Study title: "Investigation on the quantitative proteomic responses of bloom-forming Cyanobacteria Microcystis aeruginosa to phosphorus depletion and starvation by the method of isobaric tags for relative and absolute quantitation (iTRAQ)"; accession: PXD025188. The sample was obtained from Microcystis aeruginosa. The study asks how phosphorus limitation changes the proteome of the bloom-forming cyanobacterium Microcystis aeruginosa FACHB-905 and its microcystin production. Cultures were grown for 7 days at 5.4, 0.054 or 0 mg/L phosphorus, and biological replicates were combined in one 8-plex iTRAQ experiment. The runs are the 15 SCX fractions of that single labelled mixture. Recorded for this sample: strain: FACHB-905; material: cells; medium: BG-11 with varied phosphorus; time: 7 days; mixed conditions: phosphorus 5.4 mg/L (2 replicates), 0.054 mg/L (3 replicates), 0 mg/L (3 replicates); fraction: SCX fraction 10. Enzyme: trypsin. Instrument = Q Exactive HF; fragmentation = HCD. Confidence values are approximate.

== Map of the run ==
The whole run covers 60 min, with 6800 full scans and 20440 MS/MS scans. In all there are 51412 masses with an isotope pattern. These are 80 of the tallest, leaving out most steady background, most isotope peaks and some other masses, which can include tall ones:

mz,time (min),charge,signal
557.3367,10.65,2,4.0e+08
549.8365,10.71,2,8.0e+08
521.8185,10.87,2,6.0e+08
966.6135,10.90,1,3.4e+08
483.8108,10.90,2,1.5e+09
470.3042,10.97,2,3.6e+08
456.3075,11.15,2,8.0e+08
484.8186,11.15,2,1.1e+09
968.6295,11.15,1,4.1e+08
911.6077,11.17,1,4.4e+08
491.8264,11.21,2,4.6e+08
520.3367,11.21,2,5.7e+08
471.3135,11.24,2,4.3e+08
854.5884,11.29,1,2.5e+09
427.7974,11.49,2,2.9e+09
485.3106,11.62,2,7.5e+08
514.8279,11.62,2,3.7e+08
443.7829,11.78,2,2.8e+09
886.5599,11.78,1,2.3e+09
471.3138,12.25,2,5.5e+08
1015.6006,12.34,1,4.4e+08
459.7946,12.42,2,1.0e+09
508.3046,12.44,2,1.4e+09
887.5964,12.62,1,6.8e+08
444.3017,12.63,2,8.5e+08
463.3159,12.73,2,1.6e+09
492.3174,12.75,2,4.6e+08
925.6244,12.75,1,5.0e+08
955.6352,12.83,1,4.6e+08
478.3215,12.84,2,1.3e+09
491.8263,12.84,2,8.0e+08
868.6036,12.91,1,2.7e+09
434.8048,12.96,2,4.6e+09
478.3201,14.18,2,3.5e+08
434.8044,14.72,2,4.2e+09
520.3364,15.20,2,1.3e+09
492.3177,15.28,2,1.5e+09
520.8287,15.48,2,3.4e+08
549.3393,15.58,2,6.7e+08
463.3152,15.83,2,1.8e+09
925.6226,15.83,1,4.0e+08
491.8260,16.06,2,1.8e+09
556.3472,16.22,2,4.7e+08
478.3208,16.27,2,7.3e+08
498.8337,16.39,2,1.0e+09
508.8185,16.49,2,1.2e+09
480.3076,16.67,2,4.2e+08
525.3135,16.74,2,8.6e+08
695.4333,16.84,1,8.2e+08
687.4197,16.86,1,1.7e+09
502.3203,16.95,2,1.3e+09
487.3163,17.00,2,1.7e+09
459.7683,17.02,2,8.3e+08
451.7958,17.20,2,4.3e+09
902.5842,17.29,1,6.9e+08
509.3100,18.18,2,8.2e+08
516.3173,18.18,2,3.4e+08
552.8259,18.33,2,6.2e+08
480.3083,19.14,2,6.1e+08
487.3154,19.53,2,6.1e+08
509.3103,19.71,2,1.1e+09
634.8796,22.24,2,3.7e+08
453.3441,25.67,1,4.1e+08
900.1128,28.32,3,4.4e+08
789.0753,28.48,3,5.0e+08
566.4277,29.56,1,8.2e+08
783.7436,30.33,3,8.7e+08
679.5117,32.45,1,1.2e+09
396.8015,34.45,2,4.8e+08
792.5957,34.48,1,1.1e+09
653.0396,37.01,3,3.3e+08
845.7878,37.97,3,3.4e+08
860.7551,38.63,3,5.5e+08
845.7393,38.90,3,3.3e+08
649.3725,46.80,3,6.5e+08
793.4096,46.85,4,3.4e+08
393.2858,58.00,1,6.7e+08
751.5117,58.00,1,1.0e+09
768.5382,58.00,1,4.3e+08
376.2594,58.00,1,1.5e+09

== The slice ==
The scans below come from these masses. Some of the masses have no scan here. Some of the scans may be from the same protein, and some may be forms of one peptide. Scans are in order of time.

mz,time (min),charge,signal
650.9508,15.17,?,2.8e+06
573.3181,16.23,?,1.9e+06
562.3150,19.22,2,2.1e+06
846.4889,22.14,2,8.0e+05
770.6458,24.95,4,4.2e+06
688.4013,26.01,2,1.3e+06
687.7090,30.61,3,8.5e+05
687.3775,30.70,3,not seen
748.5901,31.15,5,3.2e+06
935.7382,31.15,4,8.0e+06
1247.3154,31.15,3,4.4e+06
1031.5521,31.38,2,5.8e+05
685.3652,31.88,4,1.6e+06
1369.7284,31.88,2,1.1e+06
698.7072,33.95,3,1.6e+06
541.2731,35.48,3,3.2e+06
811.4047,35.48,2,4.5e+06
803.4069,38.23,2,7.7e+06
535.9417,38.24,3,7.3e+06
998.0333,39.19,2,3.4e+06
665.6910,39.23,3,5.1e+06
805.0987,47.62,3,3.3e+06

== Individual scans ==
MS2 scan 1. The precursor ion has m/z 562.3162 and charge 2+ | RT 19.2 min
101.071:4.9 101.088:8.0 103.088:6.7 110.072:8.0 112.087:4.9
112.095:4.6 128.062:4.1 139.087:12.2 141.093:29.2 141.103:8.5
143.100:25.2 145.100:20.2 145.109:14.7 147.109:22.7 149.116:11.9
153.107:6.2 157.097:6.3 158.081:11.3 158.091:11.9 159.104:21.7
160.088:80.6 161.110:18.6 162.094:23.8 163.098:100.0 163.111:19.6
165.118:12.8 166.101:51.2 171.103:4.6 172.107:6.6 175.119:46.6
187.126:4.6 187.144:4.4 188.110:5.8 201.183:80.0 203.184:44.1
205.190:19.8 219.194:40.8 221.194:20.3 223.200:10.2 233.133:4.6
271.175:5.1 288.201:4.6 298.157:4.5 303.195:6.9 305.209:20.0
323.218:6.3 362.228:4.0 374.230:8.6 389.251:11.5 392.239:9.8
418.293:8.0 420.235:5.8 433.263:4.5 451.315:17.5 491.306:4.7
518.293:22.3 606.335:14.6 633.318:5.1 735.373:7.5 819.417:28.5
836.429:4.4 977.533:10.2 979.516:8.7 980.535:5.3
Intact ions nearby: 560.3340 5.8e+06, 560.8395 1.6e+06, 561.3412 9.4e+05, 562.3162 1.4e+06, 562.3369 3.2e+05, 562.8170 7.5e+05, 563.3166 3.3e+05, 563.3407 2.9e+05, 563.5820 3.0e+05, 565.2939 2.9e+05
Interpretation: [+304.2054]-SVDETLR - 90%
Peak annotations: 112.087 is imm(R-17), 158.091 is y1-17, 175.119 is y1, 271.175 is y2-17, 288.201 is y2, 305.209 is whole tag, 389.251 is y3, 392.239 is b1, 491.306 is b2, 518.293 is y4, 606.335 is b3, 633.318 is y5, 735.373 is b4, 836.429 is b5

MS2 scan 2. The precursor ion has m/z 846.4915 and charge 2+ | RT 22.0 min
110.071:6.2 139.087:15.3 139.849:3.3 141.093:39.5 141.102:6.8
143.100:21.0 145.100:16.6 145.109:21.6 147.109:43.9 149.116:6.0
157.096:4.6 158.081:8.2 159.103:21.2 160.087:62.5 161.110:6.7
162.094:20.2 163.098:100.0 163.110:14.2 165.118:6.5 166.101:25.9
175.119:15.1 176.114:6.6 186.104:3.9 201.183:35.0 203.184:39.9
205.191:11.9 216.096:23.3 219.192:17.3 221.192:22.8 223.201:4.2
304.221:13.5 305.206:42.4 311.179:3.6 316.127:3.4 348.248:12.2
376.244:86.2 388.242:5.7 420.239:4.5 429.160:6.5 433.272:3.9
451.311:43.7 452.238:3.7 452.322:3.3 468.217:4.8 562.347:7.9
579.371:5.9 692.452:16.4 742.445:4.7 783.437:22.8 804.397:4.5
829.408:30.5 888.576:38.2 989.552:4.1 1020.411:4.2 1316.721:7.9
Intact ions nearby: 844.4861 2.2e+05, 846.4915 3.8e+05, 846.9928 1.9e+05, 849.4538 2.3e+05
Interpretation: [+304.2054]-APTDDPVIQK[+304.2054] - 99%
Peak annotations: 348.248 is a1, 376.244 is b1, 429.160 is int(PTDD), 451.311 is y1, 562.347 is y2-17, 579.371 is y2, 692.452 is y3, 804.397 is b5, 888.576 is y5, 1316.721 is y9

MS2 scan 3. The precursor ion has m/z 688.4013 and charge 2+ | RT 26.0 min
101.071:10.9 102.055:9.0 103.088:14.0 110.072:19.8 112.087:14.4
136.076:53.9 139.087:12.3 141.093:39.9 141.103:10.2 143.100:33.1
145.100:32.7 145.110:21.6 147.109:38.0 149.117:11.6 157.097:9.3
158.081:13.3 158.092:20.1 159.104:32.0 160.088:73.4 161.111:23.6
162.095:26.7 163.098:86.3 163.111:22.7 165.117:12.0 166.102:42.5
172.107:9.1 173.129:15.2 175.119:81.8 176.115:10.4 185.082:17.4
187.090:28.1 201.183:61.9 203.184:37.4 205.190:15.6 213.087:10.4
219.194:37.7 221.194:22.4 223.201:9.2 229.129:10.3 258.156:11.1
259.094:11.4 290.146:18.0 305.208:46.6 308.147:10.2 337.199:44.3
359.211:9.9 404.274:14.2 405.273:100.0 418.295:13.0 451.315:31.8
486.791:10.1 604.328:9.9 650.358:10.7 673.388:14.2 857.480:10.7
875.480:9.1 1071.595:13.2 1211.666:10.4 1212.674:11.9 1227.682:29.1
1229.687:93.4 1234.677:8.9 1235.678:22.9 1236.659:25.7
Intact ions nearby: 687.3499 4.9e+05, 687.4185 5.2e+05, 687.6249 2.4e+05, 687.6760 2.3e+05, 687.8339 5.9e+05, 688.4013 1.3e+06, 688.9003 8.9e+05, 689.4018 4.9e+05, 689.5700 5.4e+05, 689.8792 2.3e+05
Interpretation: [+304.2054]-GAGNLASLAAAR - 90%
Peak annotations: 112.087 is imm(R-17), 158.092 is y1-17, 175.119 is y1, 229.129 is y2-17, 405.273 is a2, 604.328 is b4, 857.480 is b7-18, 875.480 is b7

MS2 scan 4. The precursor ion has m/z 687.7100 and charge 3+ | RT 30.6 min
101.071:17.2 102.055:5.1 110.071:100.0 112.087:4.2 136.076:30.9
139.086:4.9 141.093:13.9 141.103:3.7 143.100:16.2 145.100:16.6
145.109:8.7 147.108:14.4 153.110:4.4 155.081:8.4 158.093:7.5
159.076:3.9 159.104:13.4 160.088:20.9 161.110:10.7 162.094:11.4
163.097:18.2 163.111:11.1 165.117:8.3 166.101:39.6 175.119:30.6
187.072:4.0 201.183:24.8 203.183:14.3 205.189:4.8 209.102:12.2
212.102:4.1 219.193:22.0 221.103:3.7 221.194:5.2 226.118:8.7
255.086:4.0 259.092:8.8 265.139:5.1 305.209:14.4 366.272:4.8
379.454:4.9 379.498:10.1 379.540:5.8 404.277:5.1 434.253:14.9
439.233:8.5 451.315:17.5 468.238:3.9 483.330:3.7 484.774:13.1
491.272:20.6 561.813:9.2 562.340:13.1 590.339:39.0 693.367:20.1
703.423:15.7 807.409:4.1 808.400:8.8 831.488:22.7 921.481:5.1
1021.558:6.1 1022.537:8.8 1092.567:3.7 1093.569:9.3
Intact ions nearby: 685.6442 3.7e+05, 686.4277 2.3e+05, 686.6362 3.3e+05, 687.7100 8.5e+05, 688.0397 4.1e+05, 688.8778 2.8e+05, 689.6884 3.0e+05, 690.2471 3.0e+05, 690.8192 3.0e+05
Interpretation: [+304.2054]-EGVIQHATIN[+0.9840]NLSFGR - 55% or [+304.2054]-EGVIQHATINNLSFGR as its M+1 isotope - 30%
Peak annotations for the leading candidate: 101.071 is imm(Q), 102.055 is imm(E), 110.071 is imm(H), 112.087 is imm(R-17), 158.093 is y1-17, 175.119 is y1, 209.102 is int(HA), 434.253 is b1, 484.774 is b6^2, 491.272 is b2, 561.813 is b8-18^2, 562.340 is a3, 590.339 is b3, 693.367 is y6, 703.423 is b4, 808.400 is y7, 831.488 is b5, 921.481 is y8, 1021.558 is b7-18, 1022.537 is y9, 1093.569 is y10

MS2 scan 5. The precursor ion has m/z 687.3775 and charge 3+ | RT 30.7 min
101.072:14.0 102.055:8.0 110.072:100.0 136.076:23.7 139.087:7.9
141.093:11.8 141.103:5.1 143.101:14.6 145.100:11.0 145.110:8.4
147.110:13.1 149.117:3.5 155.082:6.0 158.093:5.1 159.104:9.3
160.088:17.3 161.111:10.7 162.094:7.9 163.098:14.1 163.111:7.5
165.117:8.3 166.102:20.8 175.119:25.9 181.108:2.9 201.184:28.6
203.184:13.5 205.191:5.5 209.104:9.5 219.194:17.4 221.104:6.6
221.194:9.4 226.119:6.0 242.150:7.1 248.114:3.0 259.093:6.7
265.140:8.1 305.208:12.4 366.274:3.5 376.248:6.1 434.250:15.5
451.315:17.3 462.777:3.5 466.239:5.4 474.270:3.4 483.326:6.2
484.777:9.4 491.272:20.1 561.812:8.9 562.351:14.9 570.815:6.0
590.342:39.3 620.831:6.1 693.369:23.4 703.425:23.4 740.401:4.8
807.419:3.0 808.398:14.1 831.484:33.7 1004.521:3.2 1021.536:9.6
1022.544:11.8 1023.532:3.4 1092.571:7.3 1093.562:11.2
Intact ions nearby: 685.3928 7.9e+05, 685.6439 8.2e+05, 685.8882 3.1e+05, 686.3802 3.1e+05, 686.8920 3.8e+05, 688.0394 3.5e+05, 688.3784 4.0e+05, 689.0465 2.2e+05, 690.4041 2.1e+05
Interpretation: [+304.2054]-EGVIQHATINNLSFGR - 99%
Peak annotations: 101.072 is imm(Q), 102.055 is imm(E), 110.072 is imm(H), 158.093 is y1-17, 175.119 is y1, 181.108 is int(HA-28), 209.104 is int(HA), 242.150 is int(IQ), 434.250 is b1, 466.239 is y4, 484.777 is b6^2, 491.272 is b2, 561.812 is b8-18^2, 562.351 is a3, 570.815 is b8^2, 590.342 is b3, 693.369 is y6, 703.425 is b4, 831.484 is b5, 1004.521 is y9-17, 1021.536 is y9, 1022.544 is b7-17, 1092.571 is y10

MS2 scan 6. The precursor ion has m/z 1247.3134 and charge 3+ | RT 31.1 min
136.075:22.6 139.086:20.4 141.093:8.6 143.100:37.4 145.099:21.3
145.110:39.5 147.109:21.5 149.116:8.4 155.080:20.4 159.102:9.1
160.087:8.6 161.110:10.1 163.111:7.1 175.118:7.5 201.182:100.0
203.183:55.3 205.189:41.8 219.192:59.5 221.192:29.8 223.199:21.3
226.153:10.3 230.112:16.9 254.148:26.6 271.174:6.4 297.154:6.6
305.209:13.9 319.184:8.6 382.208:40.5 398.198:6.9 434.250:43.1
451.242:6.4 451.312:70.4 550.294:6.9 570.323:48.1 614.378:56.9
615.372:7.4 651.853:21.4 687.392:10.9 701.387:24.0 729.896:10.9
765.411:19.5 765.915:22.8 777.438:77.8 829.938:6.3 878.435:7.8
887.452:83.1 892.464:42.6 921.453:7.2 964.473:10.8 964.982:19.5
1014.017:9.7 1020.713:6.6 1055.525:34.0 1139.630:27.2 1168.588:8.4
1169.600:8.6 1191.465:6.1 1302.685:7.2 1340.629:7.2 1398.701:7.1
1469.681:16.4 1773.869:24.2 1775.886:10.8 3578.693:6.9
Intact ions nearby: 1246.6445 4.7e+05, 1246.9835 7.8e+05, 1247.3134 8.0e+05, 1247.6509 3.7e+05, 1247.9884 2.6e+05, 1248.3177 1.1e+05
Interpretation: [+304.2054]-ETGK[+304.2054]DYVGAEDPGVQSVTQIYN[+0.9840]YYK[+304.2054] as its M+2 isotope - 90%
Peak annotations: 136.075 is imm(Y), 155.080 is int(PG), 230.112 is int(TQ), 254.148 is int(PGV), 305.209 is whole tag, 434.250 is b1, 451.312 is y1, 570.323 is b5^2, 614.378 is y2, 651.853 is b6^2, 701.387 is b7^2, 729.896 is b8^2, 765.411 is b9^2, 765.915 is b9^2 isotope, 777.438 is y3, 829.938 is b10^2, 878.435 is b11-18^2, 887.452 is b11^2, 892.464 is y4, 964.473 is b13^2, 964.982 is b13^2 isotope, 1014.017 is b14^2, 1055.525 is y5, 1139.630 is b5, 1168.588 is y6, 1169.600 is y6 isotope, 1302.685 is b6, 1773.869 is b11

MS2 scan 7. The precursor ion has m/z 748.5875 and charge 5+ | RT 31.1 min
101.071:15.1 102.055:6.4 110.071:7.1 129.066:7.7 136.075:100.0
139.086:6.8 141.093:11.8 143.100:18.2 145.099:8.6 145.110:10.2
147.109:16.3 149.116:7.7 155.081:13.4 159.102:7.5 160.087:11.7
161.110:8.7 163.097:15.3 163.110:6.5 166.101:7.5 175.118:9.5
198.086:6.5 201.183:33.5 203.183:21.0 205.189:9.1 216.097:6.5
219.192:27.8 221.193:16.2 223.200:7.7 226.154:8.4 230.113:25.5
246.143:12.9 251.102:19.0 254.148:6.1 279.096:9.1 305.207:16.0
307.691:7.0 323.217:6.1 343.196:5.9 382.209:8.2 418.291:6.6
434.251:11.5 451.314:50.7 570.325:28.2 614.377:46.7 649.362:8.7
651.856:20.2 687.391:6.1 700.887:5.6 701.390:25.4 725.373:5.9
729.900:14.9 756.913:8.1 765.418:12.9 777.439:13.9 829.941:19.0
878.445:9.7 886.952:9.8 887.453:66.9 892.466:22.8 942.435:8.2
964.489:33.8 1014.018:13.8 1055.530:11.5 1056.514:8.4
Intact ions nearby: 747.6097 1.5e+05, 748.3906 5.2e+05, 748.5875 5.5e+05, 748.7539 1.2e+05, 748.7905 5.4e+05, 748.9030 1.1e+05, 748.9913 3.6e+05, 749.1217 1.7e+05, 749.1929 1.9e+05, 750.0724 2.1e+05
Interpretation: [+304.2054]-ETGK[+304.2054]DYVGAEDPGVQSVTQIYN[+0.9840]YYK[+304.2054] as its M+1 isotope - 50% or [+304.2054]-ETGK[+304.2054]DYVGAEDPGVQSVTQ[+0.9840]IYN[+0.9840]YYK[+304.2054] - 20% or [+304.2054]-ETGK[+304.2054]DYVGAEDPGVQ[+0.9840]SVTQIYN[+0.9840]YYK[+304.2054] - 15%
Peak annotations for the leading candidate: 101.071 is imm(Q), 102.055 is imm(E), 129.066 is int(GA), 136.075 is imm(Y), 155.081 is int(PG), 198.086 is int(QS-18), 216.097 is int(QS), 230.113 is int(TQ), 251.102 is int(DY-28), 254.148 is int(PGV), 279.096 is int(DY), 307.691 is y2^2, 343.196 is int(TQI), 382.209 is int(PGVQ), 434.251 is b1, 451.314 is y1, 570.325 is b5^2, 614.377 is y2, 651.856 is b6^2, 701.390 is b7^2, 729.900 is b8^2, 756.913 is b9-17^2, 765.418 is b9^2, 777.439 is y3, 829.941 is b10^2, 878.445 is b11-18^2, 887.453 is b11^2, 892.466 is y4, 964.489 is b13^2, 1014.018 is b14^2, 1055.530 is y5

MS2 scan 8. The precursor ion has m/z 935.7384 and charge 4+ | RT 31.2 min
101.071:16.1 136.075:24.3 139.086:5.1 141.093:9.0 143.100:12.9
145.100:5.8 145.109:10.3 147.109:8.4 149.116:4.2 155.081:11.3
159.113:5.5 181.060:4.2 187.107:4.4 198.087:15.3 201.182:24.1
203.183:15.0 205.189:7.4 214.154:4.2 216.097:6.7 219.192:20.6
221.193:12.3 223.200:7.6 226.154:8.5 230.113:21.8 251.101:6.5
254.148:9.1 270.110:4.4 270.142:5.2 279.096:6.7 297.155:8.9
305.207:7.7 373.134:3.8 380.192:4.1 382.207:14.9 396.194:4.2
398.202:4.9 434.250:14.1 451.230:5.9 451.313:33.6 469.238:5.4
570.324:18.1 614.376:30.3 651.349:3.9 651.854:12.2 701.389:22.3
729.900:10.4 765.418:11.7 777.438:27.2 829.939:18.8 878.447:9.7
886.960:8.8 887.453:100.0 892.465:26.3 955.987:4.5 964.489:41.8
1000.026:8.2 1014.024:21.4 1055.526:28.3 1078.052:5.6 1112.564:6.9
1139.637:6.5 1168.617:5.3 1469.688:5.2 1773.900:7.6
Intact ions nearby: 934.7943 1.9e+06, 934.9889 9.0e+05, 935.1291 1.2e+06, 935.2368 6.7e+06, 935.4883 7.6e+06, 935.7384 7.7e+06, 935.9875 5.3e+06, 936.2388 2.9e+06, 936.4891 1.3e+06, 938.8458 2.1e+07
Interpretation: [+304.2054]-ETGK[+304.2054]DYVGAEDPGVQSVTQIYN[+0.9840]YYK[+304.2054] as its M+2 isotope - 90%
Peak annotations: 101.071 is imm(Q), 136.075 is imm(Y), 155.081 is int(PG), 159.113 is int(SV-28), 187.107 is int(SV), 198.087 is int(QS-18), 216.097 is int(QS), 230.113 is int(TQ), 251.101 is int(DY-28), 254.148 is int(PGV), 279.096 is int(DY), 373.134 is int(GAED), 382.207 is int(PGVQ), 434.250 is b1, 451.313 is y1, 469.238 is int(PGVQS), 570.324 is b5^2, 614.376 is y2, 651.854 is b6^2, 701.389 is b7^2, 729.900 is b8^2, 765.418 is b9^2, 777.438 is y3, 829.939 is b10^2, 878.447 is b11-18^2, 887.453 is b11^2, 892.465 is y4, 964.489 is b13^2, 1014.024 is b14^2, 1055.526 is y5, 1078.052 is b15^2, 1112.564 is b16-18^2, 1139.637 is b5, 1168.617 is y6, 1773.900 is b11

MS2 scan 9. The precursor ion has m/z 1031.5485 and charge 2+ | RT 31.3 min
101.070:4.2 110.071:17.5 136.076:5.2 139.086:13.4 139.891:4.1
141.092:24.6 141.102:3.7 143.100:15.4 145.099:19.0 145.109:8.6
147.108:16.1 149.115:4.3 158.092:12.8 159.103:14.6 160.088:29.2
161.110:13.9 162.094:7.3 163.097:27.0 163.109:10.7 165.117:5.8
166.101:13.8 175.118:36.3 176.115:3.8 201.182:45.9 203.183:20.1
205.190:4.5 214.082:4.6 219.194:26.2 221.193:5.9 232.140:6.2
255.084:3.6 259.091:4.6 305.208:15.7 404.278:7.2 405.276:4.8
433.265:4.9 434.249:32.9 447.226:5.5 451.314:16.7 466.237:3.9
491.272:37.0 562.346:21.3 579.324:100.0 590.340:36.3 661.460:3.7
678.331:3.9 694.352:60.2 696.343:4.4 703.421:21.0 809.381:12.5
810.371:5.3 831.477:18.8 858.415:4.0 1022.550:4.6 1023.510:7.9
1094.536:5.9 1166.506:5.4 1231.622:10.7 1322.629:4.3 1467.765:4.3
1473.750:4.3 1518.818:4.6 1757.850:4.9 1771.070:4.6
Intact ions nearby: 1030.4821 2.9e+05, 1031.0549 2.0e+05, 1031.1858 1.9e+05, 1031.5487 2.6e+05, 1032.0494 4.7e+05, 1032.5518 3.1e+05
Relative to scan 5, the neutral mass is about 1.97 Da heavier. Shared peaks include that scan's b1, b2, b3, b4, b5, y1 and y4. Moved by the same mass: that scan's y9 to 1023.510, y10 to 1094.536.
Interpretation: [+304.2054]-EGVIQHATIN[+0.9840]N[+0.9840]LSFGR - 99%
Peak annotations: 101.070 is imm(Q), 110.071 is imm(H), 158.092 is y1-17, 175.118 is y1, 232.140 is y2, 305.208 is whole tag, 434.249 is b1, 466.237 is y4, 491.272 is b2, 562.346 is a3, 579.324 is y5, 590.340 is b3, 694.352 is y6, 703.421 is b4, 809.381 is y7, 831.477 is b5, 1022.550 is precursor-18^2, 1023.510 is y9, 1094.536 is y10, 1231.622 is y11

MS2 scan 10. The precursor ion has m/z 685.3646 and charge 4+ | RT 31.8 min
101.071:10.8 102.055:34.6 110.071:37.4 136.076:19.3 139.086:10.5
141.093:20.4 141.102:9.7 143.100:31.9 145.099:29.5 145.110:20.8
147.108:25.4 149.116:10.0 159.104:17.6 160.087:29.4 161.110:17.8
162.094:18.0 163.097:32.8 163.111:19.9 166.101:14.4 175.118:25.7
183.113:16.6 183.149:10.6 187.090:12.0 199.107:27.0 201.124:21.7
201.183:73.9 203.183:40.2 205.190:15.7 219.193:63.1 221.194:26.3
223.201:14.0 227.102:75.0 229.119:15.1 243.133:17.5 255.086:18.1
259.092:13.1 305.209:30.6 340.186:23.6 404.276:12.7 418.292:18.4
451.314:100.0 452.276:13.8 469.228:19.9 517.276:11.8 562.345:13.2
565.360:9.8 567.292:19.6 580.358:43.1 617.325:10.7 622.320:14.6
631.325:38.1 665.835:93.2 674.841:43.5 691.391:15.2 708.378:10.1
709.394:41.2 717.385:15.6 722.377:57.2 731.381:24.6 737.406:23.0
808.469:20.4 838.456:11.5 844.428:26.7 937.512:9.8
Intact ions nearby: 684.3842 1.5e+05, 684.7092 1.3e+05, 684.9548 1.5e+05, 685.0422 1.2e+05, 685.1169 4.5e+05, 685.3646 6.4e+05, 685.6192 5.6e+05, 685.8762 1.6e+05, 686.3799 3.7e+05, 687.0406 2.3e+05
Interpretation: [+304.2054]-FAVDTHGTQSLPELEVEEK[+304.2054] as its M+1 isotope - 99%
Peak annotations: 101.071 is imm(Q), 102.055 is imm(E), 110.071 is imm(H), 305.209 is whole tag, 340.186 is int(LPE), 451.314 is y1, 452.276 is b1, 469.228 is int(PELE), 562.345 is y2-18, 567.292 is b8^2, 580.358 is y2, 622.320 is b9-18^2, 631.325 is b9^2, 665.835 is b10-18^2, 674.841 is b10^2, 691.391 is y3-18, 709.394 is y3, 722.377 is b11-18^2, 731.381 is b11^2, 737.406 is b4, 808.469 is y4, 838.456 is b5, 844.428 is b13^2, 937.512 is y5

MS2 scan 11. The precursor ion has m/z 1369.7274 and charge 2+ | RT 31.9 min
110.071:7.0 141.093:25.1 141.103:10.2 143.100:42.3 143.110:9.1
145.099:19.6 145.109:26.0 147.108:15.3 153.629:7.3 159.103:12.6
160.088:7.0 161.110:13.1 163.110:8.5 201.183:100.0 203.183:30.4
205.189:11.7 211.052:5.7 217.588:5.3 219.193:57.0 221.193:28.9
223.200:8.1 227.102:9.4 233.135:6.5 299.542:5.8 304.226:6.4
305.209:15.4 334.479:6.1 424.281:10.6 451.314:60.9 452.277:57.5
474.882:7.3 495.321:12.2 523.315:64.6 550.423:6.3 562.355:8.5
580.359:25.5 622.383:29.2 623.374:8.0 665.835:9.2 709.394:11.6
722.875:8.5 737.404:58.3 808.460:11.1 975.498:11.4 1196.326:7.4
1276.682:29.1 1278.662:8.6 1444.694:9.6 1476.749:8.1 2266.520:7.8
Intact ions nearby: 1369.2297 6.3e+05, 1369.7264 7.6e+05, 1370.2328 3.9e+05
Interpretation: [+304.2054]-FAVDTHGTQSLPELEVEEK[+304.2054] as its M+1 isotope - 98%
Peak annotations: 110.071 is imm(H), 227.102 is int(PE), 305.209 is whole tag, 424.281 is a1, 451.314 is y1, 452.277 is b1, 495.321 is a2, 523.315 is b2, 562.355 is y2-18, 580.359 is y2, 622.383 is b3, 665.835 is b10-18^2, 709.394 is y3, 722.875 is b11-17^2, 737.404 is b4, 808.460 is y4, 975.498 is b6, 1276.682 is y8

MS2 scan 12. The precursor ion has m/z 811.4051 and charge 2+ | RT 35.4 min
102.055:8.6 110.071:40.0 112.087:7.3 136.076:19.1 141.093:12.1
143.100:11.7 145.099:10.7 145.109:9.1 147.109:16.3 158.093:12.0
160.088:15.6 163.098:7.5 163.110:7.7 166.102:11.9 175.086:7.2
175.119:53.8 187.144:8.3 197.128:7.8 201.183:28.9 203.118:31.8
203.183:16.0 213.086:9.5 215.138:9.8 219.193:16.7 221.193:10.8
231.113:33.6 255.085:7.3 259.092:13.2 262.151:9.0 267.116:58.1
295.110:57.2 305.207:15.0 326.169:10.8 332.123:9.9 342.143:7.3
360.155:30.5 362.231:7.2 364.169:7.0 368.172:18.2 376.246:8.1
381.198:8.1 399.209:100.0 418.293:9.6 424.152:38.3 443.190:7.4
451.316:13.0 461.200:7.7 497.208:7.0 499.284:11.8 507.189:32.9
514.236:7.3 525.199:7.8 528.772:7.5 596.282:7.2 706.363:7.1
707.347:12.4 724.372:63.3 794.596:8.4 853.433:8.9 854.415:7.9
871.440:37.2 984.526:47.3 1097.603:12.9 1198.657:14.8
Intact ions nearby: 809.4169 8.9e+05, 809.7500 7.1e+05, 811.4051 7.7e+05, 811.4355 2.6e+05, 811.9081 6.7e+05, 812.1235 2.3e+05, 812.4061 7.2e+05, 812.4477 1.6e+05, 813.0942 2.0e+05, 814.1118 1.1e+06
Interpretation: M[+15.9949]FETILFPIDHSR - 99%
Peak annotations: 102.055 is imm(E), 110.071 is imm(H), 112.087 is imm(R-17), 158.093 is y1-17, 175.119 is y1, 187.144 is int(TI-28), 197.128 is int(TI-18), 215.138 is int(TI), 231.113 is b2-64, 262.151 is y2, 267.116 is a2, 295.110 is b2, 326.169 is int(PID), 360.155 is b3-64, 381.198 is y3-18, 399.209 is y3, 424.152 is b3, 461.200 is b4-64, 497.208 is y4-17, 507.189 is b4-18, 514.236 is y4, 525.199 is b4, 706.363 is y6-18, 707.347 is y6-17, 724.372 is y6, 853.433 is y7-18, 854.415 is y7-17, 871.440 is y7, 984.526 is y8, 1097.603 is y9, 1198.657 is y10

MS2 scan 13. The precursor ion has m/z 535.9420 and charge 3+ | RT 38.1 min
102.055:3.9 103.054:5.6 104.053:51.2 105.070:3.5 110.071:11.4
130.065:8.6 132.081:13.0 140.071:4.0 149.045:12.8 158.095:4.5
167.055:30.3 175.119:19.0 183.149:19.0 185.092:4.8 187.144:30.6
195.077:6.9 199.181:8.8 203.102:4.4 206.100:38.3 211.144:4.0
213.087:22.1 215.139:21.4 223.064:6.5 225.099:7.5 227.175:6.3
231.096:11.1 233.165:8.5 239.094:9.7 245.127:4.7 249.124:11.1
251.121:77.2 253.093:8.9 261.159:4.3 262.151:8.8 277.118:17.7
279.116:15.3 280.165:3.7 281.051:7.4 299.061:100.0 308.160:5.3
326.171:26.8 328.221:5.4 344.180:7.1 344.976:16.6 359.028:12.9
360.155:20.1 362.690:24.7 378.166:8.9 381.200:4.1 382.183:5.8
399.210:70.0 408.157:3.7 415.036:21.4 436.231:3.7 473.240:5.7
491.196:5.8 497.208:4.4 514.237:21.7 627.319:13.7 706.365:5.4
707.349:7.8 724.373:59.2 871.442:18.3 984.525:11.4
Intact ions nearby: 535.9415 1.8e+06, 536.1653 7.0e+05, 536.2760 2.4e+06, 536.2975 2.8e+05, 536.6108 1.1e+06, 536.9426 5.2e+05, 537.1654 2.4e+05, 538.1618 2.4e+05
Against scan 12, this peptide measures about 15.99 Da lighter. Shared peaks include that scan's y1, y2, y3, y4, y6, y7 and y8. Shifted by that mass: scan 12's b2 to 279.116, b3 to 408.157.
Interpretation: MFETILFPIDHSR - 99%
Peak annotations: 102.055 is imm(E), 104.053 is imm(M), 110.071 is imm(H), 158.095 is y1-17, 175.119 is y1, 183.149 is int(PI-28), 187.144 is int(TI-28), 199.181 is int(IL-28), 203.102 is int(ET-28), 211.144 is int(PI), 213.087 is int(ET-18), 215.139 is int(TI), 225.099 is int(HS), 227.175 is int(IL), 231.096 is int(ET), 233.165 is int(LF-28), 245.127 is y2-17, 249.124 is int(FE-28), 251.121 is a2, 253.093 is int(DH), 261.159 is int(LF), 262.151 is y2, 277.118 is int(FE), 279.116 is b2, 326.171 is int(PID), 328.221 is int(TIL), 344.180 is int(ETI), 360.155 is int(FET-18), 362.690 is y6^2, 378.166 is int(FET), 381.200 is y3-18, 382.183 is y3-17, 399.210 is y3, 408.157 is b3, 473.240 is int(FPID), 491.196 is b4-18, 497.208 is y4-17, 514.237 is y4, 627.319 is y5, 706.365 is y6-18, 707.349 is y6-17, 724.373 is y6, 871.442 is y7, 984.525 is y8

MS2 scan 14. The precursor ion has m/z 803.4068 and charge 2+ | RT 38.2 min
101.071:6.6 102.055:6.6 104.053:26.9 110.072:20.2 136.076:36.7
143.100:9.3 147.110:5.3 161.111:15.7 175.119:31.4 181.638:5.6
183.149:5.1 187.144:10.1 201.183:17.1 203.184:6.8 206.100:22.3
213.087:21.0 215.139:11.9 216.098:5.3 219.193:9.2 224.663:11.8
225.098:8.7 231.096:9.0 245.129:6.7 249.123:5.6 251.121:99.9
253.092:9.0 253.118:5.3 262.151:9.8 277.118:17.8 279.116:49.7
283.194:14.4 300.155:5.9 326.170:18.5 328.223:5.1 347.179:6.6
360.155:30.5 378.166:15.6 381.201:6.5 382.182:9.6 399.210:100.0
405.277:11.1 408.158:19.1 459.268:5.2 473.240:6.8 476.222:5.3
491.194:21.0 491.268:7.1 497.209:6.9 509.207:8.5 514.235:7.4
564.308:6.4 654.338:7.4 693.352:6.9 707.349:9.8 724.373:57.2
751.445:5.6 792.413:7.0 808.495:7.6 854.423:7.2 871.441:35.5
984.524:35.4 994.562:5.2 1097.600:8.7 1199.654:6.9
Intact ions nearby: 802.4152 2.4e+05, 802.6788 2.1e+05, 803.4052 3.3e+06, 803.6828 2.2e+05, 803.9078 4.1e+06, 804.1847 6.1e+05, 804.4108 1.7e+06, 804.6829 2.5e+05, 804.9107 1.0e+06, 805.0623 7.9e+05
Same neutral mass as scan 13, at another charge and at about the same time. The peaks in common include scan 13's b3, y1, y2, y3, y4, y6, y7 and y8.
Interpretation: MFETILFPIDHSR - 99%
Peak annotations: 102.055 is imm(E), 104.053 is imm(M), 110.072 is imm(H), 175.119 is y1, 187.144 is int(TI-28), 213.087 is int(ET-18), 215.139 is int(TI), 225.098 is int(HS), 231.096 is int(ET), 245.129 is int(FP), 249.123 is int(FE-28), 251.121 is a2, 253.092 is int(DH), 262.151 is y2, 277.118 is int(FE), 279.116 is b2, 326.170 is int(PID), 328.223 is int(TIL), 360.155 is int(FET-18), 378.166 is int(FET), 381.201 is y3-18, 382.182 is y3-17, 399.210 is y3, 408.158 is b3, 473.240 is int(FPID), 491.194 is b4-18, 497.209 is y4-17, 509.207 is b4, 514.235 is y4, 707.349 is y6-17, 724.373 is y6, 871.441 is y7, 984.524 is y8, 1097.600 is y9

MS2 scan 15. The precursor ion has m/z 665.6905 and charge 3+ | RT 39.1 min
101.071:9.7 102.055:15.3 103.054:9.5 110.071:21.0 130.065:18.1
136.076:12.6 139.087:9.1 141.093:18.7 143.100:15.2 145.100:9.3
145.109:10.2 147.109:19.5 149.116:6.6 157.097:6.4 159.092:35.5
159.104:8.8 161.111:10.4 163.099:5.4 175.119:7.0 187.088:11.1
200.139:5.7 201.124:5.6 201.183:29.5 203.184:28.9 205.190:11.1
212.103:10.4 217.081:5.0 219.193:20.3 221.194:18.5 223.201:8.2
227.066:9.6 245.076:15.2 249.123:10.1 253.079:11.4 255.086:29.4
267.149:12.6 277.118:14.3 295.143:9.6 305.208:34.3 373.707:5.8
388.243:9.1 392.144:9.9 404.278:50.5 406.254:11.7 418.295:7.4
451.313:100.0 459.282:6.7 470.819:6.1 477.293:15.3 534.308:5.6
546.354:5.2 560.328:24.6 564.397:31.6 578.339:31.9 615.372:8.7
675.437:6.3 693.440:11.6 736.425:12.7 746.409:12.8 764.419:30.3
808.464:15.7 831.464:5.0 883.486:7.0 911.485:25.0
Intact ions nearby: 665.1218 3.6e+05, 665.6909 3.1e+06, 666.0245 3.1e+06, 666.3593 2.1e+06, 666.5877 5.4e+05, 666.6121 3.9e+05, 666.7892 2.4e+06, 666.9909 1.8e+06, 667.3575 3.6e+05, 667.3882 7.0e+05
Interpretation: [+304.2054]-TATWFFEDELK[+304.2054] - 99%
Peak annotations: 102.055 is imm(E), 159.092 is imm(W), 305.208 is whole tag, 392.144 is int(FED), 406.254 is b1, 451.313 is y1, 459.282 is b2-18, 477.293 is b2, 560.328 is b3-18, 564.397 is y2, 578.339 is b3, 693.440 is y3, 736.425 is a4, 746.409 is b4-18, 764.419 is b4, 808.464 is y4, 883.486 is a5, 911.485 is b5

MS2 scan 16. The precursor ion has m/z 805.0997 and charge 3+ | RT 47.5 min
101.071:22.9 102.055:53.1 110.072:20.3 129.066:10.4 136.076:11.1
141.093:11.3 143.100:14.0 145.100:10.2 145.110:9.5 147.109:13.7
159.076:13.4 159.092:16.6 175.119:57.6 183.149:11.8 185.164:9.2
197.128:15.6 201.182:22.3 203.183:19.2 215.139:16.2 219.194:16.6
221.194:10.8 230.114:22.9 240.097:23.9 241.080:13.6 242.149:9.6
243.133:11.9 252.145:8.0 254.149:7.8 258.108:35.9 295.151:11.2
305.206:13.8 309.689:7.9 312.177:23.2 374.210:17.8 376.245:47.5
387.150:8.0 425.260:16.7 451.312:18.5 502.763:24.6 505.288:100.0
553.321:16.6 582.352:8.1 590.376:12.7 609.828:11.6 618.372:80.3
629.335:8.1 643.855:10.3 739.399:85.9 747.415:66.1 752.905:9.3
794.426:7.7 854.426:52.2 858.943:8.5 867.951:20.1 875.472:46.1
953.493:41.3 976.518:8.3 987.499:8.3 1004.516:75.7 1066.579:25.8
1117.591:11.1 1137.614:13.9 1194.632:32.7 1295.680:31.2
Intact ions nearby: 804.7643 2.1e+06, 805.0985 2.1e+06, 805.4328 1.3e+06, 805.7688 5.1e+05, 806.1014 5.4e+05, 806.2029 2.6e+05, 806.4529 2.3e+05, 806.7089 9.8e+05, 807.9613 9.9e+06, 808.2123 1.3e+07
Interpretation: [+304.2054]-AEIEQELTGALVDWQLHR as its M+1 isotope - 99%
Peak annotations: 101.071 is imm(Q), 102.055 is imm(E), 110.072 is imm(H), 129.066 is int(GA), 159.076 is int(TG), 159.092 is imm(W), 175.119 is y1, 197.128 is int(LT-18), 215.139 is int(LT), 230.114 is int(TGA), 240.097 is int(EQ-18), 242.149 is int(QL), 243.133 is int(EI), 258.108 is int(EQ), 295.151 is y2-17, 312.177 is y2, 376.245 is b1, 387.150 is int(EQE), 425.260 is y3, 505.288 is b2, 553.321 is y4, 590.376 is a3, 618.372 is b3, 739.399 is y5, 747.415 is b4, 854.426 is y6, 875.472 is b5, 953.493 is y7, 976.518 is a6, 987.499 is b6-17, 1004.516 is b6, 1066.579 is y8, 1117.591 is b7, 1137.614 is y9, 1194.632 is y10, 1295.680 is y11

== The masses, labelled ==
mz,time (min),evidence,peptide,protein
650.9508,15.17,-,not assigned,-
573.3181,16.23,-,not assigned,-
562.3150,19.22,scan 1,[+304.2054]-SVDETLR,thioredoxin-dependent peroxiredoxin (B0JNH5)
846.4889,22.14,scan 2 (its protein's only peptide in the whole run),[+304.2054]-APTDDPVIQK[+304.2054],secA (rests on one peptide)
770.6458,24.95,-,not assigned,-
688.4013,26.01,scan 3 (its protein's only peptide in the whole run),[+304.2054]-GAGNLASLAAAR,Putative sugar kinase (B0JJD1) (rests on one peptide)
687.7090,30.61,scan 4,[+304.2054]-EGVIQHATIN[+0.9840]NLSFGR (uncertain),thioredoxin-dependent peroxiredoxin (B0JNH5)
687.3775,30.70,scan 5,[+304.2054]-EGVIQHATINNLSFGR,thioredoxin-dependent peroxiredoxin (B0JNH5)
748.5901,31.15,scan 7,[+304.2054]-ETGK[+304.2054]DYVGAEDPGVQSVTQIYN[+0.9840]YYK[+304.2054] as its M+1 isotope (modification uncertain),tal
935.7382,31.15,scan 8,[+304.2054]-ETGK[+304.2054]DYVGAEDPGVQSVTQIYN[+0.9840]YYK[+304.2054] as its M+2 isotope,tal
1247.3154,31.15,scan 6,[+304.2054]-ETGK[+304.2054]DYVGAEDPGVQSVTQIYN[+0.9840]YYK[+304.2054] as its M+2 isotope,tal
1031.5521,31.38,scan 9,[+304.2054]-EGVIQHATIN[+0.9840]N[+0.9840]LSFGR,thioredoxin-dependent peroxiredoxin (B0JNH5)
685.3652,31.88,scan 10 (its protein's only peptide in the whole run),[+304.2054]-FAVDTHGTQSLPELEVEEK[+304.2054] as its M+1 isotope,secA (rests on one peptide)
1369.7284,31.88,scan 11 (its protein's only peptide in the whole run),[+304.2054]-FAVDTHGTQSLPELEVEEK[+304.2054] as its M+1 isotope,secA (rests on one peptide)
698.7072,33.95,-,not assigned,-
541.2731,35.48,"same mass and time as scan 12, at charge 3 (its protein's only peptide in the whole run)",M[+15.9949]FETILFPIDHSR,UspA domain-containing protein (B3DFA2) (rests on one peptide)
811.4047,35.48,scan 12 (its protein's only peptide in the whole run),M[+15.9949]FETILFPIDHSR,UspA domain-containing protein (B3DFA2) (rests on one peptide)
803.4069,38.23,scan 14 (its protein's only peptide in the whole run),MFETILFPIDHSR,UspA domain-containing protein (B3DFA2) (rests on one peptide)
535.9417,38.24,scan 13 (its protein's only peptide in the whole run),MFETILFPIDHSR,UspA domain-containing protein (B3DFA2) (rests on one peptide)
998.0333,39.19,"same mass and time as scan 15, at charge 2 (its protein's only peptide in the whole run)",[+304.2054]-TATWFFEDELK[+304.2054],Cytochrome B6 (B3DF92) (rests on one peptide)
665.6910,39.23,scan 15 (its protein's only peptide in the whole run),[+304.2054]-TATWFFEDELK[+304.2054],Cytochrome B6 (B3DF92) (rests on one peptide)
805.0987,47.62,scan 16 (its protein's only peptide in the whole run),[+304.2054]-AEIEQELTGALVDWQLHR as its M+1 isotope,nusB (rests on one peptide)

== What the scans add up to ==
- Scans 1, 4, 5 and 9: 2 peptides of thioredoxin-dependent peroxiredoxin (MAE_35830, B0JNH5). These scans cover residues 136-158 of its 199 residues.
- Scans 2, 10 and 11: 2 peptides of Protein translocase subunit SecA (secA, B0JLJ4). These scans cover residues 585-603 and 611-620 of its 938 residues.